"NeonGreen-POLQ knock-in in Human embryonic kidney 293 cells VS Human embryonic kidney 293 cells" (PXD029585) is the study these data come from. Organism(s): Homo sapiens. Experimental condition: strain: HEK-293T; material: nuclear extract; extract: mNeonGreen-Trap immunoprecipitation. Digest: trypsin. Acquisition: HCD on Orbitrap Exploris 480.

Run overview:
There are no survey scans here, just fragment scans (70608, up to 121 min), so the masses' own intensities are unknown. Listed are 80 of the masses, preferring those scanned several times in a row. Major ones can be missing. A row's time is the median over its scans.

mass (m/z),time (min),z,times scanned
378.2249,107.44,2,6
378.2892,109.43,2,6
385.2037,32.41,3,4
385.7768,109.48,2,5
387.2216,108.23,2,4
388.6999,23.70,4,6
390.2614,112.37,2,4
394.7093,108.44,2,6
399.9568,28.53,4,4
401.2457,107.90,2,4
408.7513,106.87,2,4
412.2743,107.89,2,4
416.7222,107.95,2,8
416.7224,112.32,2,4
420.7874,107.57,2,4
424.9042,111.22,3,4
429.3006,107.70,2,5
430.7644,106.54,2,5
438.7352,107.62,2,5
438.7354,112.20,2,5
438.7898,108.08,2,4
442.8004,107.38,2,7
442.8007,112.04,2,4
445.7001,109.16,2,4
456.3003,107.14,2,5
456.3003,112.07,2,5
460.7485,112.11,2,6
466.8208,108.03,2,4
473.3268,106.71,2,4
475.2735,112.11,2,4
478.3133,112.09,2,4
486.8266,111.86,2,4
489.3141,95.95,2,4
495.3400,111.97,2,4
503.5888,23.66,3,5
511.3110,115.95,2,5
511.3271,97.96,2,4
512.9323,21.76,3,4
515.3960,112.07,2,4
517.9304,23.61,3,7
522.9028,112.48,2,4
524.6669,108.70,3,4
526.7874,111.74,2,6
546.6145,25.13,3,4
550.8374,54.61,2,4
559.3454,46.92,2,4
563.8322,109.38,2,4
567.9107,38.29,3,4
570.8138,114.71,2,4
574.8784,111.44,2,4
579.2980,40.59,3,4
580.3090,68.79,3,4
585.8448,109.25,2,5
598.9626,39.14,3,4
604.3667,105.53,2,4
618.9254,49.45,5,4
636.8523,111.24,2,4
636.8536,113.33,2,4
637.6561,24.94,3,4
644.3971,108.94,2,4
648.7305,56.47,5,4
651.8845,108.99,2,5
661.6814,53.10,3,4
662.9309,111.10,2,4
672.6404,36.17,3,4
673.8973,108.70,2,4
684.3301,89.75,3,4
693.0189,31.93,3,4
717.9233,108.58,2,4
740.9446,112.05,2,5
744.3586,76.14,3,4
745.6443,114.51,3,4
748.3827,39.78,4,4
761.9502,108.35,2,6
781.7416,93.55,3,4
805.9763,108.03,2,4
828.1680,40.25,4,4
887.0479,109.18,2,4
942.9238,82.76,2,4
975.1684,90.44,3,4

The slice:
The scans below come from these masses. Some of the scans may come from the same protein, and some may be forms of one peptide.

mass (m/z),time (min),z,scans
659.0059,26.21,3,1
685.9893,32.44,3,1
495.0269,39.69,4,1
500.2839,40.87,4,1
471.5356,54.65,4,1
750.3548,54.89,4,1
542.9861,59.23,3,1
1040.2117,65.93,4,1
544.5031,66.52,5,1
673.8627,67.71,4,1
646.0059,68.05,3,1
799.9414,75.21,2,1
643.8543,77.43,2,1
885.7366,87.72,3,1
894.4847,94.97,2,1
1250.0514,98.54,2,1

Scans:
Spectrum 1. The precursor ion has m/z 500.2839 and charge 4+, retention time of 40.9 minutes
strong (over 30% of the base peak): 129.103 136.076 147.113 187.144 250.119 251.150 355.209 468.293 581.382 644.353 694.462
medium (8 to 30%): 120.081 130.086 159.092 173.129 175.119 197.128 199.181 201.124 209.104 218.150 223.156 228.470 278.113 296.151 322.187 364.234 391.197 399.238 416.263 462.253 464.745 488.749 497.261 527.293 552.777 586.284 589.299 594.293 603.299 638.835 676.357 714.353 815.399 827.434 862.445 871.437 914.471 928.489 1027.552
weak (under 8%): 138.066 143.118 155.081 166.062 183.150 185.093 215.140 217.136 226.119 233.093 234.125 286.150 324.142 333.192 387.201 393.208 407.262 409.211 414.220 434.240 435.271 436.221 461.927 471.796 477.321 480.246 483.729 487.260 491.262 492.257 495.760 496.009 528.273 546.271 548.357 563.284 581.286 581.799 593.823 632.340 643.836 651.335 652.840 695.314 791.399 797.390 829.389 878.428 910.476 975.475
Peak labels:
  147.113 y1
  218.150 y2
  355.209 y3
  468.293 y4
  581.382 y5
  694.462 y6
  278.113 b2
  391.197 b3
  488.749 b8++
  552.777 b9++
  603.299 b10++
  652.840 b11++
  129.103 y1-H2O
  130.086 y1-NH3
  201.124 y2-NH3
  594.293 b10-H2O++
  643.836 b11-H2O++
  250.119 a2
  322.187 int(LHA)
  364.234 int(ILH)
  435.271 int(ILHA)
  477.321 int(LILH)
  136.076 immonium Y
Peptide matches:
  NYLKERGDQTVLILHAK (confident, 99%)
Likely co-fragmented peptide: HLQTYGEHYPLDHFDK, 4+, precursor 500.74. Ions: b2 251.150, y3 409.211, y4 546.271, b7 829.389, y7 871.437

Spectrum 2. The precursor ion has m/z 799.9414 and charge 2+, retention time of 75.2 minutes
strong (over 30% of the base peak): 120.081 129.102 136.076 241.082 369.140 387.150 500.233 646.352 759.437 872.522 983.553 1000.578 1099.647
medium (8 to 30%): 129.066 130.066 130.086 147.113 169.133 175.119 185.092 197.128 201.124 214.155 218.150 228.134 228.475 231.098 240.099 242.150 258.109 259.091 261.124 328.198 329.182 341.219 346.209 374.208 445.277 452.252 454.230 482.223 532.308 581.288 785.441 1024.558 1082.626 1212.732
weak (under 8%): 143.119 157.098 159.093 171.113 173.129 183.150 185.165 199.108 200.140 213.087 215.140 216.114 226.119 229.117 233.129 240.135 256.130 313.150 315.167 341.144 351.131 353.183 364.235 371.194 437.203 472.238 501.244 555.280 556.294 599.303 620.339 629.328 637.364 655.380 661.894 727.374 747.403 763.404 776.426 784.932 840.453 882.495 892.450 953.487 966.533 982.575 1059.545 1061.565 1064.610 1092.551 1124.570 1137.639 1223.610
Peak labels:
  147.113 y1
  218.150 y2
  346.209 y3
  445.277 y4
  532.308 y5
  646.352 y6
  759.437 y7
  872.522 y8
  1000.578 y9
  1099.647 y10
  1212.732 y11
  259.091 b2
  387.150 b3
  500.233 b4
  599.303 b5
  840.453 b7
  129.102 y1-H2O
  130.086 y1-NH3
  200.140 y2-H2O
  201.124 y2-NH3
  328.198 y3-H2O
  329.182 y3-NH3
  629.328 y6-NH3
  982.575 y9-H2O
  983.553 y9-NH3
  1082.626 y10-NH3
  661.894 y12-H2O++
  241.082 b2-H2O
  369.140 b3-H2O
  482.223 b4-H2O
  581.288 b5-H2O
  231.098 a2
  472.238 a4
  214.155 int(QI-CO)
  228.134 int(VQ)
  240.099 int(EQ-H2O)
  242.150 int(QI)
  258.109 int(EQ)
  315.167 int(LNS)
  341.219 int(QIV)
  353.183 int(EQI-H2O)
  371.194 int(EQI)
Peptide matches:
  EEQIVQLLNSVQAK (confident, 99%)

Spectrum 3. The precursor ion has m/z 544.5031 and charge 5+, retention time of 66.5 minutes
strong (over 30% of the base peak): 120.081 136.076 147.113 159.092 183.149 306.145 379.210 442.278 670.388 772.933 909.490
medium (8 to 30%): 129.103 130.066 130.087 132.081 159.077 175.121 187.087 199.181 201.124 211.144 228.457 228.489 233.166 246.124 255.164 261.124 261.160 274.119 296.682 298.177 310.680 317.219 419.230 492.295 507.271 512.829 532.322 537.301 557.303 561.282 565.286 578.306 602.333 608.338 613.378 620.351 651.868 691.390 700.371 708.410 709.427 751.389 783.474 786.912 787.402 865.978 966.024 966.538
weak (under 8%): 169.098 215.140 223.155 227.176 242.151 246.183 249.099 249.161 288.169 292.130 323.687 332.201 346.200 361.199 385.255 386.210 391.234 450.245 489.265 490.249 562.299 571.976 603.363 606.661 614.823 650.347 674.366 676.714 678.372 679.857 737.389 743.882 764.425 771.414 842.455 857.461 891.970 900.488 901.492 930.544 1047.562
Peak labels:
  147.113 y1
  246.183 y2
  317.219 y3
  537.301 y5
  700.371 y6
  1047.562 y9
  602.333 y10++
  651.868 y11++
  708.410 y12++
  772.933 y13++
  865.978 y14++
  909.490 y15++
  606.661 y15+++
  966.024 y16++
  676.714 y17+++
  242.151 b2
  379.210 b3
  492.295 b4
  620.351 b5
  310.680 b5++
  691.390 b6
  346.200 b6++
  129.103 y1-H2O
  130.087 y1-NH3
  764.425 y13-NH3++
  857.461 y14-NH3++
  900.488 y15-H2O++
  361.199 b3-H2O
  674.366 b6-NH3
  771.414 b7-NH3
  386.210 b7-NH3++
  292.130 int(GYA)
  298.177 int(PLS)
  450.245 int(HIQA)
  507.271 int(QHIQ)
  136.076 immonium Y
  159.092 immonium W
Peptide matches:
  LQHIQAPLSWELVRPHIYGYAVK (confident, 99%)

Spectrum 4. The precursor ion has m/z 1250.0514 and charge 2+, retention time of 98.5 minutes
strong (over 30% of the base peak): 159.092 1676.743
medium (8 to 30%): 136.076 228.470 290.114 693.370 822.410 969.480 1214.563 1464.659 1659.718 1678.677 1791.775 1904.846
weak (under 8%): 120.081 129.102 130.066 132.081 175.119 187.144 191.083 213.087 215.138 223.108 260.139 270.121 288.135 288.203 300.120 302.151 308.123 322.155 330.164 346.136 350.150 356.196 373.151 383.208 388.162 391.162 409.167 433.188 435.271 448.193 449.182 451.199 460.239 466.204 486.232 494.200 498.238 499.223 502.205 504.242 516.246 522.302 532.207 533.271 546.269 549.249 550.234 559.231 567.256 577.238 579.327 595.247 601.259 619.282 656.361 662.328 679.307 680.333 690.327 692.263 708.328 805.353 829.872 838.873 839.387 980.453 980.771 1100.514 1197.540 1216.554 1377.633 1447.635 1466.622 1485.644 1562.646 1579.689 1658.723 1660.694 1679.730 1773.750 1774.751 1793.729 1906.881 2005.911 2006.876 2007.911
Peak labels:
  175.119 y1
  288.203 y2
  435.271 y3
  522.302 y4
  579.327 y5
  693.370 y6
  822.410 y7
  969.480 y8
  1100.514 y9
  1214.563 y10
  1377.633 y11
  1464.659 y12
  1579.689 y13
  1676.743 y14
  838.873 y14++
  1791.775 y15
  1904.846 y16
  2005.911 y17
  308.123 b3
  494.200 b4
  595.247 b5
  708.328 b6
  1197.540 y10-NH3
  1447.635 y12-NH3
  1562.646 y13-NH3
  1658.723 y14-H2O
  1659.718 y14-NH3
  829.872 y14-H2O++
  1773.750 y15-H2O
  1774.751 y15-NH3
  290.114 b3-H2O
  577.238 b5-H2O
  690.327 b6-H2O
  805.353 b7-H2O
  567.256 a5
  187.144 int(TL-CO)
  213.087 int(DP)
  215.138 int(TL)
  260.139 int(WT-CO)
  270.121 int(WT-H2O)
  288.135 int(WT)
  300.120 int(PDS)
  322.155 int(YW-CO)
  330.164 int(TLD)
  350.150 int(YW)
  373.151 int(FEN-H2O)
  391.162 int(FEN)
  433.188 int(YWT-H2O)
  451.199 int(YWT)
  516.246 int(WTLD)
  120.081 immonium F
  136.076 immonium Y
  159.092 immonium W
Peptide matches:
  GSYWTLDPDSYNMFENGSFLR (confident, 99%)

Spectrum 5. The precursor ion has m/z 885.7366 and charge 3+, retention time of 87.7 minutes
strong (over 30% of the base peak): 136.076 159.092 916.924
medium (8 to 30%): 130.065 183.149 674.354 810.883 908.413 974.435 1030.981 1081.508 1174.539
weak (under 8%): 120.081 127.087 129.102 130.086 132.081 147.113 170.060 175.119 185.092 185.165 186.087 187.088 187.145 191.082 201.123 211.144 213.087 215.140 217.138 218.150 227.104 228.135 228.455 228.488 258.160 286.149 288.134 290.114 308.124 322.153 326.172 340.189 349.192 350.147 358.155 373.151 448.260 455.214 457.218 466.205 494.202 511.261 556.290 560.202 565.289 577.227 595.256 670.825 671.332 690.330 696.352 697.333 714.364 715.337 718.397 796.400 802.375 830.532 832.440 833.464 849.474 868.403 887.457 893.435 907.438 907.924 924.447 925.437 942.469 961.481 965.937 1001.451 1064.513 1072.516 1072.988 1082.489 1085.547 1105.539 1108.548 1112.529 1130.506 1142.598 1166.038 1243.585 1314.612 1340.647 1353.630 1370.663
Against scan 4, the neutral mass is about 156.10 Da heavier. Shared peaks include that scan's b3, b4, b5 and y1. Shifted by that mass, divided by the ion's charge: scan 4's y6 to 849.474 (y7 here), y10 to 1370.663 (y11 here), y14++ to 916.924 (y15++ here).
Peak labels:
  175.119 y1
  849.474 y7
  1370.663 y11
  810.883 y13++
  868.403 y14++
  916.924 y15++
  974.435 y16++
  1030.981 y17++
  1081.508 y18++
  1174.539 y19++
  308.124 b3
  494.202 b4
  595.256 b5
  718.397 y6-NH3
  832.440 y7-NH3
  961.481 y8-NH3
  1108.548 y9-NH3
  1353.630 y11-NH3
  802.375 y13-NH3++
  907.924 y15-H2O++
  908.413 y15-NH3++
  965.937 y16-NH3++
  1072.988 y18-NH3++
  1166.038 y19-NH3++
  290.114 b3-H2O
  690.330 b6-H2O
  185.092 int(DP-CO)
  187.145 int(TL-CO)
  213.087 int(DP)
  215.140 int(TL)
  288.134 int(WT)
  326.172 int(LDP)
  577.227 int(PDSYN)
  120.081 immonium F
  136.076 immonium Y
  159.092 immonium W
Peptide matches:
  GSYWTLDPDSYNMFENGSFLRR (probable, 90%)
Likely co-fragmented peptide: VWGNVGTVEWADPIEDPDPEVMAK, 3+, precursor 885.42. Ions: y1 147.113, y2 218.150, y3 349.192, y4 448.260, b4 457.218, b5 556.290, y6 674.354, b9 942.469, y10 1130.506, y11 1243.585, b12 1314.612, y12 1340.647

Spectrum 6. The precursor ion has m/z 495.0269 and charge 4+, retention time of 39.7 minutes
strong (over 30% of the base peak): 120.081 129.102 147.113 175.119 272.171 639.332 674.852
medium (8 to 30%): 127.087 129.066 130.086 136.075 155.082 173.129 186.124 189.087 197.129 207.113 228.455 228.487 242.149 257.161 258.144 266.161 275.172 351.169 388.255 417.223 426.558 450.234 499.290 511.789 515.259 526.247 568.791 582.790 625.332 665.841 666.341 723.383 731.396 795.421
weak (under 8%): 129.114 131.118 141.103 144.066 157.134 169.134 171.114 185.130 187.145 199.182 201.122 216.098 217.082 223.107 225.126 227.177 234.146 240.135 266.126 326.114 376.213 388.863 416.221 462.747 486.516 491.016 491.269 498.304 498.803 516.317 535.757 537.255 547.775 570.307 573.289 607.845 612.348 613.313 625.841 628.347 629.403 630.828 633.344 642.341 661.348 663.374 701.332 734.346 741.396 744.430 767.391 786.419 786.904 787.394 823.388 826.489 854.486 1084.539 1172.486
Peak labels:
  147.113 y1
  275.172 y2
  388.255 y3
  516.317 y4
  629.403 y5
  266.161 b2
  526.247 b8++
  351.169 b8+++
  582.790 b9++
  388.863 b9+++
  639.332 b10++
  426.558 b10+++
  674.852 b11++
  450.234 b11+++
  731.396 b12++
  795.421 b13++
  129.102 y1-H2O
  130.086 y1-NH3
  257.161 y2-H2O
  258.144 y2-NH3
  498.304 y4-H2O
  499.290 y4-NH3
  376.213 b3-H2O
  665.841 b11-H2O++
  666.341 b11-NH3++
  786.419 b13-H2O++
  786.904 b13-NH3++
  129.114 immonium R
Peptide matches:
  HKQEEQDRLLALQLQK (confident, 99%)

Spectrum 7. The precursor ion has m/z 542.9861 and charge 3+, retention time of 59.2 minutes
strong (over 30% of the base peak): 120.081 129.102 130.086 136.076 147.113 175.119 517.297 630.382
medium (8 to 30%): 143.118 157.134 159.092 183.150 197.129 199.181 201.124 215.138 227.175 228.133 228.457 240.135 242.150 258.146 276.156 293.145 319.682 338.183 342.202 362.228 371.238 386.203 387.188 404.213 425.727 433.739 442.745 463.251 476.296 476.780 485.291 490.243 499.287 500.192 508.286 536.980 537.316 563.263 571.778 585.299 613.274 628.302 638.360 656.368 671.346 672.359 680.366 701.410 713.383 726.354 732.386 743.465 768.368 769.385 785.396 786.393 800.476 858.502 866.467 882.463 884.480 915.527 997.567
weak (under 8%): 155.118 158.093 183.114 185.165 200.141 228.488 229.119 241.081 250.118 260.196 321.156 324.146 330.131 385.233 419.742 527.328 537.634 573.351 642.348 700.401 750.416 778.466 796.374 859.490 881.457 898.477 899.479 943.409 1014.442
Peak labels:
  147.113 y1
  276.156 y2
  404.213 y3
  517.297 y4
  630.382 y5
  743.465 y6
  858.502 y7
  527.328 b4
  656.368 b5
  385.233 b6++
  884.480 b7
  442.745 b7++
  997.567 b8
  499.287 b8++
  129.102 y1-H2O
  130.086 y1-NH3
  258.146 y2-H2O
  386.203 y3-H2O
  387.188 y3-NH3
  638.360 b5-H2O
  319.682 b5-H2O++
  866.467 b7-H2O
  433.739 b7-H2O++
  215.138 a2
  371.238 a3
  536.980 prec-H2O+++
  537.316 prec-NH3+++
  342.202 int(LDI)
Peptide matches:
  ELRKELDILLQEK (confident, 99%)
Likely co-fragmented peptide: M[Oxidation]THNLLLNYGLYR, 3+, precursor 541.95. Ions: y1 175.119, y2 338.183, b4 500.192, y4 508.286, b5 613.274, y5 671.346, b6 726.354, y6 785.396, y7 898.477

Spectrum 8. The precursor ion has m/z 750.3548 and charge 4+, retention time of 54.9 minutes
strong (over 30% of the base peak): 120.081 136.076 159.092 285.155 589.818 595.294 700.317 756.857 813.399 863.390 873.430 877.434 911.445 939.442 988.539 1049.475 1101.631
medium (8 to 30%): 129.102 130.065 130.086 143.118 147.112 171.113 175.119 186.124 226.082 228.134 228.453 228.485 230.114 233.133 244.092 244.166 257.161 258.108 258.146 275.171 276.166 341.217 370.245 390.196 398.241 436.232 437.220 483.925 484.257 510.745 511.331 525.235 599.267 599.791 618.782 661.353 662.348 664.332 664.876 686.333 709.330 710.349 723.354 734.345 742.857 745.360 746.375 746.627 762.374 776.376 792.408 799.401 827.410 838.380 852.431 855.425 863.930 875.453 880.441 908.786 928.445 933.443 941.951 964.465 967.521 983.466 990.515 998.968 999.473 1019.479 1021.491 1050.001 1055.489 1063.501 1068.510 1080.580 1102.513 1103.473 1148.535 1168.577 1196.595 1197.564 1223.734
Peak labels:
  147.112 y1
  275.171 y2
  390.196 y3
  661.353 y6
  776.376 y7
  873.430 y8
  437.220 y8++
  510.745 b8++
  618.782 b10++
  700.317 b11++
  756.857 b12++
  813.399 b13++
  877.434 b14++
  941.951 b15++
  998.968 b16++
  1063.501 b17++
  709.330 b17+++
  129.102 y1-H2O
  130.086 y1-NH3
  257.161 y2-H2O
  258.146 y2-NH3
  855.425 y8-H2O
  933.443 b15-NH3++
  599.267 int(PDGTLD)
  136.076 immonium Y
  999.473 b16++ isotope
Peptide matches:
  NRSYIDRDSEYLLQENEPDGTLDQK (confident, 99%)
Likely co-fragmented peptide: VSREDFEWVYTDQPHADR, 3+, precursor 750.68. Ions: y1 175.119, y5 595.294, y6 723.354, b6 734.345, y7 838.380, b7 863.390, b9 1148.535

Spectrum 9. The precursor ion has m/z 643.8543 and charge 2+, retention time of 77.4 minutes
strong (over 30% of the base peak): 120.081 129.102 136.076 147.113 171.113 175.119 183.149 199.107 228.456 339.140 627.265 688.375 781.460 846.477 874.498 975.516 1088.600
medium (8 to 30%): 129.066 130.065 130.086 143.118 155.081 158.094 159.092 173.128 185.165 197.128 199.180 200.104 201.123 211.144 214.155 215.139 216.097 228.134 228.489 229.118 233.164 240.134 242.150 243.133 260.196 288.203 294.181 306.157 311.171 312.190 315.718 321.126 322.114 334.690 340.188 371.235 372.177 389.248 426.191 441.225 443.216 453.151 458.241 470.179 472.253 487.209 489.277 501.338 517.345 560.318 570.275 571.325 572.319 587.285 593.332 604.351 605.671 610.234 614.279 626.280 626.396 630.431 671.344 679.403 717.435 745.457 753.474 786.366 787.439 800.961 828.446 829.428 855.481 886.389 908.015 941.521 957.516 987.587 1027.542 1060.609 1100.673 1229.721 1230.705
Peak labels:
  147.113 y1
  260.196 y2
  501.338 y4
  604.351 y5
  717.435 y6
  846.477 y7
  975.516 y8
  1088.600 y9
  593.332 y10++
  199.107 b2
  312.190 b3
  570.275 b5
  786.366 b7
  129.102 y1-H2O
  130.086 y1-NH3
  371.235 y3-NH3
  957.516 y8-H2O
  294.181 b3-H2O
  171.113 a2
  340.188 int(PLE)
  372.177 int(LEE)
  458.241 int(LCLQ)
Peptide matches:
  TPLEELCLQIK (confident, 99%)

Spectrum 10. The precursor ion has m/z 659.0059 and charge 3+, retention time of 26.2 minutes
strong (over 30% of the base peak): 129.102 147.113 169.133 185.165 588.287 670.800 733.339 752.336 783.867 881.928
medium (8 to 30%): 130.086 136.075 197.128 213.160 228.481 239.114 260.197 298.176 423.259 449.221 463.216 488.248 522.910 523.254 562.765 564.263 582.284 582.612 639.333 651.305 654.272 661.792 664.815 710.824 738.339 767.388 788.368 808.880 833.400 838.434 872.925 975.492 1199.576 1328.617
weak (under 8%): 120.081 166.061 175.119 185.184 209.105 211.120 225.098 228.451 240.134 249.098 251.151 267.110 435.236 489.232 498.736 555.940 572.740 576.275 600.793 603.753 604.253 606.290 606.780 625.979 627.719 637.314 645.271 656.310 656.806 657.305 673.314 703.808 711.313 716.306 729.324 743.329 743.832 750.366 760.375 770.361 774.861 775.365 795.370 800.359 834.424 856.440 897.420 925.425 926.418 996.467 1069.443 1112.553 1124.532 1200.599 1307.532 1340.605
Peak labels: -
Peptide matches: unknown

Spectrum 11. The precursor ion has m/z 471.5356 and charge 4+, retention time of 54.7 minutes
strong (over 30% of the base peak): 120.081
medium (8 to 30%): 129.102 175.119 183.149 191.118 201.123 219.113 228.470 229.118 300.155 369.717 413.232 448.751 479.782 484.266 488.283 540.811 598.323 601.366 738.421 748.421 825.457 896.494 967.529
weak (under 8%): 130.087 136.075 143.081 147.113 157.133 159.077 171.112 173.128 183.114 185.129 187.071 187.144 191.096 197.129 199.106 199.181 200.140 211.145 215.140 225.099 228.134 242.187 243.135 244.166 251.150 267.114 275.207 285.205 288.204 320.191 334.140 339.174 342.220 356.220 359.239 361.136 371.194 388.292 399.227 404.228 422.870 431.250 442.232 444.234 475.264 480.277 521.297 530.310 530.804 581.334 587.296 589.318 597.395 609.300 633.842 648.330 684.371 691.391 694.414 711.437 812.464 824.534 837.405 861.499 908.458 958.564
Peak labels:
  147.113 y1
  275.207 y2
  388.292 y3
  691.391 y6
  748.421 y7
  861.499 y8
  431.250 y8++
  958.564 y9
  479.782 y9++
  320.191 y9+++
  530.310 y10++
  242.187 b2
  597.395 b5
  711.437 b6
  356.220 b6++
  824.534 b7
  129.102 y1-H2O
  130.087 y1-NH3
  521.297 y10-H2O++
  812.464 y15-H2O++
  694.414 b6-NH3
Peptide matches:
  LKEIINITPLGSSELKK (probable, 90%)

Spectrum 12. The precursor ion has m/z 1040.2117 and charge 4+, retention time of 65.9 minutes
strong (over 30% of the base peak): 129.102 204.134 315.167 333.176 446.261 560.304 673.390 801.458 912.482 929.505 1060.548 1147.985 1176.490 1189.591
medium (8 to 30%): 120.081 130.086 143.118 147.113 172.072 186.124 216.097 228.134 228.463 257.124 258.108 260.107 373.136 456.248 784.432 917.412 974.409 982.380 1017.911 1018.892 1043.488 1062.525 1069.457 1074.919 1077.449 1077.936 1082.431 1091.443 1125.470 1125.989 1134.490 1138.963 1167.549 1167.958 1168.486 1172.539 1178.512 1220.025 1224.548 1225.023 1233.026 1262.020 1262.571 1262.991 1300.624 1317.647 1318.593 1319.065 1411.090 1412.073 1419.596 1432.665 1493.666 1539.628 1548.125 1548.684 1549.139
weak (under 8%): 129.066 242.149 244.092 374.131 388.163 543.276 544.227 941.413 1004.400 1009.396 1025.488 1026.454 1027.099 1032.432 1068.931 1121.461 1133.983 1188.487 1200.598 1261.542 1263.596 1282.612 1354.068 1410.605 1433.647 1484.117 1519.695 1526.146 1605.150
Peak labels:
  147.113 y1
  204.134 y2
  333.176 y3
  446.261 y4
  560.304 y5
  673.390 y6
  801.458 y7
  929.505 y8
  1060.548 y9
  1189.591 y10
  1317.647 y11
  1432.665 y12
  1519.695 y13
  917.412 b7
  1077.449 b9
  1018.892 b18++
  1262.571 b23++
  1549.139 b28++
  1318.593 b35+++
  129.102 y1-H2O
  130.086 y1-NH3
  186.124 y2-H2O
  315.167 y3-H2O
  543.276 y5-NH3
  784.432 y7-NH3
  912.482 y8-NH3
  456.248 y8-H2O++
  1300.624 y11-NH3
  1168.486 b21-H2O++
  1225.023 b22-H2O++
  1354.068 b25-H2O++
  1412.073 b26-NH3++
  172.072 int(GN)
  216.097 int(SQ)
  228.134 int(LN)
  242.149 int(QL)
  244.092 int(DQ)
  257.124 int(QQ)
  258.108 int(EQ)
  260.107 int(QM)
  373.136 int(DQE)
  374.131 int(GNSD)
  388.163 int(MQQ)
  120.081 immonium F
Peptide matches:
  KEQMERDGCSEQESQPCAFIGIGNSDQEMQQLNLEGK with an M+1 precursor (likely, 75%)
  KEQMERDGCSEQESQPCAFIGIGN[Deamidated]SDQEMQQLNLEGK (unlikely, 10%)
  another sequence or form (unlikely, 15%)
A deamidated peptide is hard to tell from a heavier isotope of the unmodified one.

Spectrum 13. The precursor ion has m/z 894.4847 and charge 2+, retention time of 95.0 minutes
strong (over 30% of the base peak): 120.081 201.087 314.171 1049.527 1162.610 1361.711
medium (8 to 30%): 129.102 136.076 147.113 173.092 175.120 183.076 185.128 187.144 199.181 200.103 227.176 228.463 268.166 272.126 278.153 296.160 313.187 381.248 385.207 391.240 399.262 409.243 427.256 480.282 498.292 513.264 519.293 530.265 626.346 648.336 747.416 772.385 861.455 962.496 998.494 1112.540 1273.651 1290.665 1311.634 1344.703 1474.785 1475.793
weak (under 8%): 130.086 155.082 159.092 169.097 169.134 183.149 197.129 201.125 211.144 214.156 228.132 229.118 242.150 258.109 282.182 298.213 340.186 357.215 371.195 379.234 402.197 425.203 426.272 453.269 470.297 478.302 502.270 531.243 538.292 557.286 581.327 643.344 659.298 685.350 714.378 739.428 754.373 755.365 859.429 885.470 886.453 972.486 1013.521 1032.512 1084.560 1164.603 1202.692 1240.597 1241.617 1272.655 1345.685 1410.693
Peak labels:
  147.113 y1
  278.153 y2
  391.240 y3
  519.293 y4
  648.336 y5
  747.416 y6
  861.455 y7
  962.496 y8
  1049.527 y9
  1162.610 y10
  1290.665 y11
  1361.711 y12
  1474.785 y13
  201.087 b2
  314.171 b3
  427.256 b4
  498.292 b5
  626.346 b6
  739.428 b7
  129.102 y1-H2O
  130.086 y1-NH3
  502.270 y4-NH3
  1032.512 y9-NH3
  1272.655 y11-H2O
  1273.651 y11-NH3
  183.076 b2-H2O
  296.160 b3-H2O
  409.243 b4-H2O
  480.282 b5-H2O
  173.092 a2
  399.262 a4
  470.297 a5
  885.470 prec-H2O++
  185.128 int(AL)
  199.181 int(LI-CO)
  200.103 int(AQ)
  201.125 int(IS)
  214.156 int(QI-CO)
  227.176 int(LI)
  229.118 int(VE)
  242.150 int(QI)
  258.109 int(EQ)
  298.213 int(ALI)
  313.187 int(IAQ)
  371.195 int(EQL)
  402.197 int(STNV)
  426.272 int(LIAQ)
  1475.793 y13 isotope
Peptide matches:
  EALIAQISTNVEQLMK (confident, 99%)

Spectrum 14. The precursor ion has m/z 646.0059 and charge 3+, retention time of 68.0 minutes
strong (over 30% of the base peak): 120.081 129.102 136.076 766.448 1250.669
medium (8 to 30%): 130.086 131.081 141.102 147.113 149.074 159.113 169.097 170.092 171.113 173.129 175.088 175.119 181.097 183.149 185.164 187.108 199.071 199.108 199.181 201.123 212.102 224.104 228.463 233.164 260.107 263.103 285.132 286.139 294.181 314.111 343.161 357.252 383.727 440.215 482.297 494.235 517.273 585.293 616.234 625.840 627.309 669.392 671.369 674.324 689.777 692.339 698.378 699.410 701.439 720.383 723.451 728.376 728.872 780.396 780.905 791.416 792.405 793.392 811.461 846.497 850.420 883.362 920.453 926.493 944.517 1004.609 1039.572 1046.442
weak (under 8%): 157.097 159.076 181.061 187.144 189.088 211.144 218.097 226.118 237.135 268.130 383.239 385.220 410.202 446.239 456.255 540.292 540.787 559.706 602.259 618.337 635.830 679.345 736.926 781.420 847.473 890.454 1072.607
Peak labels:
  147.113 y1
  385.220 y3
  456.255 y4
  585.293 y5
  698.378 y6
  811.461 y7
  926.493 y8
  1039.572 y9
  1250.669 y11
  625.840 y11++
  781.420 y14++
  129.102 y1-H2O
  130.086 y1-NH3
  199.071 b2-H2O
  189.088 a2
Peptide matches:
  ESASPTIPNLDLLEAHTK (probable, 90%)

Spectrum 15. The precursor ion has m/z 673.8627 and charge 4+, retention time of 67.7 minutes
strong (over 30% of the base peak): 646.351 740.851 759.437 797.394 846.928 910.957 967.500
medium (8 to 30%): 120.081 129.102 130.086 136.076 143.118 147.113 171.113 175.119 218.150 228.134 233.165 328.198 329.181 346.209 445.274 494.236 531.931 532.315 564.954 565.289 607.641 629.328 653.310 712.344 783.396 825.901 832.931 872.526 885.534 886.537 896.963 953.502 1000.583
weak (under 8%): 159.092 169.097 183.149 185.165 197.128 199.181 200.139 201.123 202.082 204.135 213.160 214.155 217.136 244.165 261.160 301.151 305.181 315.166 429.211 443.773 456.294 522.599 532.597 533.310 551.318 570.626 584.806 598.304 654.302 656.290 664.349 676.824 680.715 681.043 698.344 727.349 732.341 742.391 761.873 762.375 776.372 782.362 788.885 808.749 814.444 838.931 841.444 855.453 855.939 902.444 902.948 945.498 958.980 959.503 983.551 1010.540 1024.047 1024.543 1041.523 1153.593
Against scan 2, the neutral mass is about 1093.55 Da heavier. Shared peaks include that scan's y2, y3, y4, y5, y6, y7, y8 and y9.
Peak labels:
  147.113 y1
  218.150 y2
  346.209 y3
  445.274 y4
  532.315 y5
  646.351 y6
  759.437 y7
  872.526 y8
  1000.583 y9
  680.715 y17+++
  841.444 y21+++
  171.113 b2
  653.310 b6
  676.824 b11++
  740.851 b12++
  494.236 b12+++
  797.394 b13++
  531.931 b13+++
  846.928 b14++
  564.954 b14+++
  910.957 b15++
  607.641 b15+++
  967.500 b16++
  1024.047 b17++
  129.102 y1-H2O
  130.086 y1-NH3
  200.139 y2-H2O
  201.123 y2-NH3
  328.198 y3-H2O
  329.181 y3-NH3
  629.328 y6-NH3
  315.166 y6-NH3++
  983.551 y9-NH3
  732.341 b12-NH3++
  788.885 b13-NH3++
  902.444 b15-NH3++
  958.980 b16-NH3++
  143.118 a2
  185.165 int(IV-CO)
  202.082 int(NS)
  213.160 int(IV)
  228.134 int(VQ)
  301.151 int(NSV)
  429.211 int(NSVQ)
  565.289 b14+++ isotope
  681.043 y17+++ isotope
  902.948 b15-NH3++ isotope
  1024.543 b17++ isotope
Peptide matches:
  AVVHMDERREEQIVQLLNSVQAK (confident, 99%)

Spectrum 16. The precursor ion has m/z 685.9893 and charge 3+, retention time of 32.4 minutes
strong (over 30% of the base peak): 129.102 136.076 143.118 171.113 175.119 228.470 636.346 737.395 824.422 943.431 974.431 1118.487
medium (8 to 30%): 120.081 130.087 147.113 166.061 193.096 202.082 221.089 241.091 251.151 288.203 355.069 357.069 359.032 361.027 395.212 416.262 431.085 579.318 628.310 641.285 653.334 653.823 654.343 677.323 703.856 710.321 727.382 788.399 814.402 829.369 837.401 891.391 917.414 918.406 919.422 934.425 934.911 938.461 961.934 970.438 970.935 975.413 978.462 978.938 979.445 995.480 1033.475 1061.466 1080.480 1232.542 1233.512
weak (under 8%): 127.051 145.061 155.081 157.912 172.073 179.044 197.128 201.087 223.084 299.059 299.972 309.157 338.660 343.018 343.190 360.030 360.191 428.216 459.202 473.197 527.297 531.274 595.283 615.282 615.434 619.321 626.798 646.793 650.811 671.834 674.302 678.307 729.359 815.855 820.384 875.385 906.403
Peak labels:
  175.119 y1
  288.203 y2
  416.262 y3
  579.318 y4
  636.346 y5
  737.395 y6
  824.422 y7
  938.461 y8
  995.480 y9
  943.431 y18++
  978.938 y19++
  171.113 b2
  527.297 b5
  727.382 b7
  814.402 b8
  917.414 b9
  459.202 b9++
  974.431 b10
  1061.466 b11
  1118.487 b12
  1232.542 b13
  619.321 y5-NH3
  360.191 y6-H2O++
  978.462 y9-NH3
  934.425 y18-H2O++
  934.911 y18-NH3++
  970.438 y19-NH3++
  143.118 a2
  1033.475 a11
  127.051 int(GS-H2O)
  145.061 int(GS)
  172.073 int(GN)
  201.087 int(AE)
  202.082 int(NS)
  136.076 immonium Y
  970.935 y19-NH3++ isotope
  979.445 y19++ isotope
Peptide matches:
  VAAERAESCGSGNSTGYQIR (confident, 99%)

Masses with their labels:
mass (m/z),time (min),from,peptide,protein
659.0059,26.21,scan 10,unassigned,-
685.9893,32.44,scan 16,VAAERAESCGSGNSTGYQIR,DHX36
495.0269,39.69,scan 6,HKQEEQDRLLALQLQK,RNF168
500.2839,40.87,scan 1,NYLKERGDQTVLILHAK,RBPJ
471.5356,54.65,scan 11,LKEIINITPLGSSELKK,IQCB1
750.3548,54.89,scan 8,NRSYIDRDSEYLLQENEPDGTLDQK,DHX36
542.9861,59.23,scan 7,ELRKELDILLQEK,DHX36
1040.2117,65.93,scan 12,KEQMERDGCSEQESQPCAFIGIGNSDQEMQQLNLEGK with an M+1 precursor (uncertain),RBPJ
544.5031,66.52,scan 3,LQHIQAPLSWELVRPHIYGYAVK,TMT1A
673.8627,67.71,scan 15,AVVHMDERREEQIVQLLNSVQAK,DHX36
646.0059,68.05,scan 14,ESASPTIPNLDLLEAHTK,PHF2
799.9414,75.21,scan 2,EEQIVQLLNSVQAK,DHX36
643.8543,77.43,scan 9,TPLEELCLQIK,DHX36
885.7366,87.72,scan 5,GSYWTLDPDSYNMFENGSFLRR,FOXC1 (or a close relative)
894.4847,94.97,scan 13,EALIAQISTNVEQLMK,IQCB1
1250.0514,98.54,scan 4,GSYWTLDPDSYNMFENGSFLR,FOXC1 (or a close relative)

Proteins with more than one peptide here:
- Scans 1 and 12: 2 peptides of Recombining binding protein suppressor of hairless (RBPJ, Q06330). These scans cover residues 38-54 and 84-120 of its 500 residues.
- Scans 2, 7, 8, 9, 15 and 16: 6 peptides of ATP-dependent DNA/RNA helicase DHX36 (DHX36, Q9H2U1). These scans cover residues 83-105, 159-183, 276-295, 634-644 and 948-960 of its 1008 residues.
- Scans 4 and 5: 2 peptides of Forkhead box protein C1 (FOXC1, Q12948). These scans cover residues 149-170 of its 553 residues. Each could also come from a close relative.
- Scans 11 and 13: 2 peptides of IQ calmodulin-binding motif-containing protein 1 (IQCB1, Q15051). These scans cover residues 32-48 and 508-523 of its 598 residues.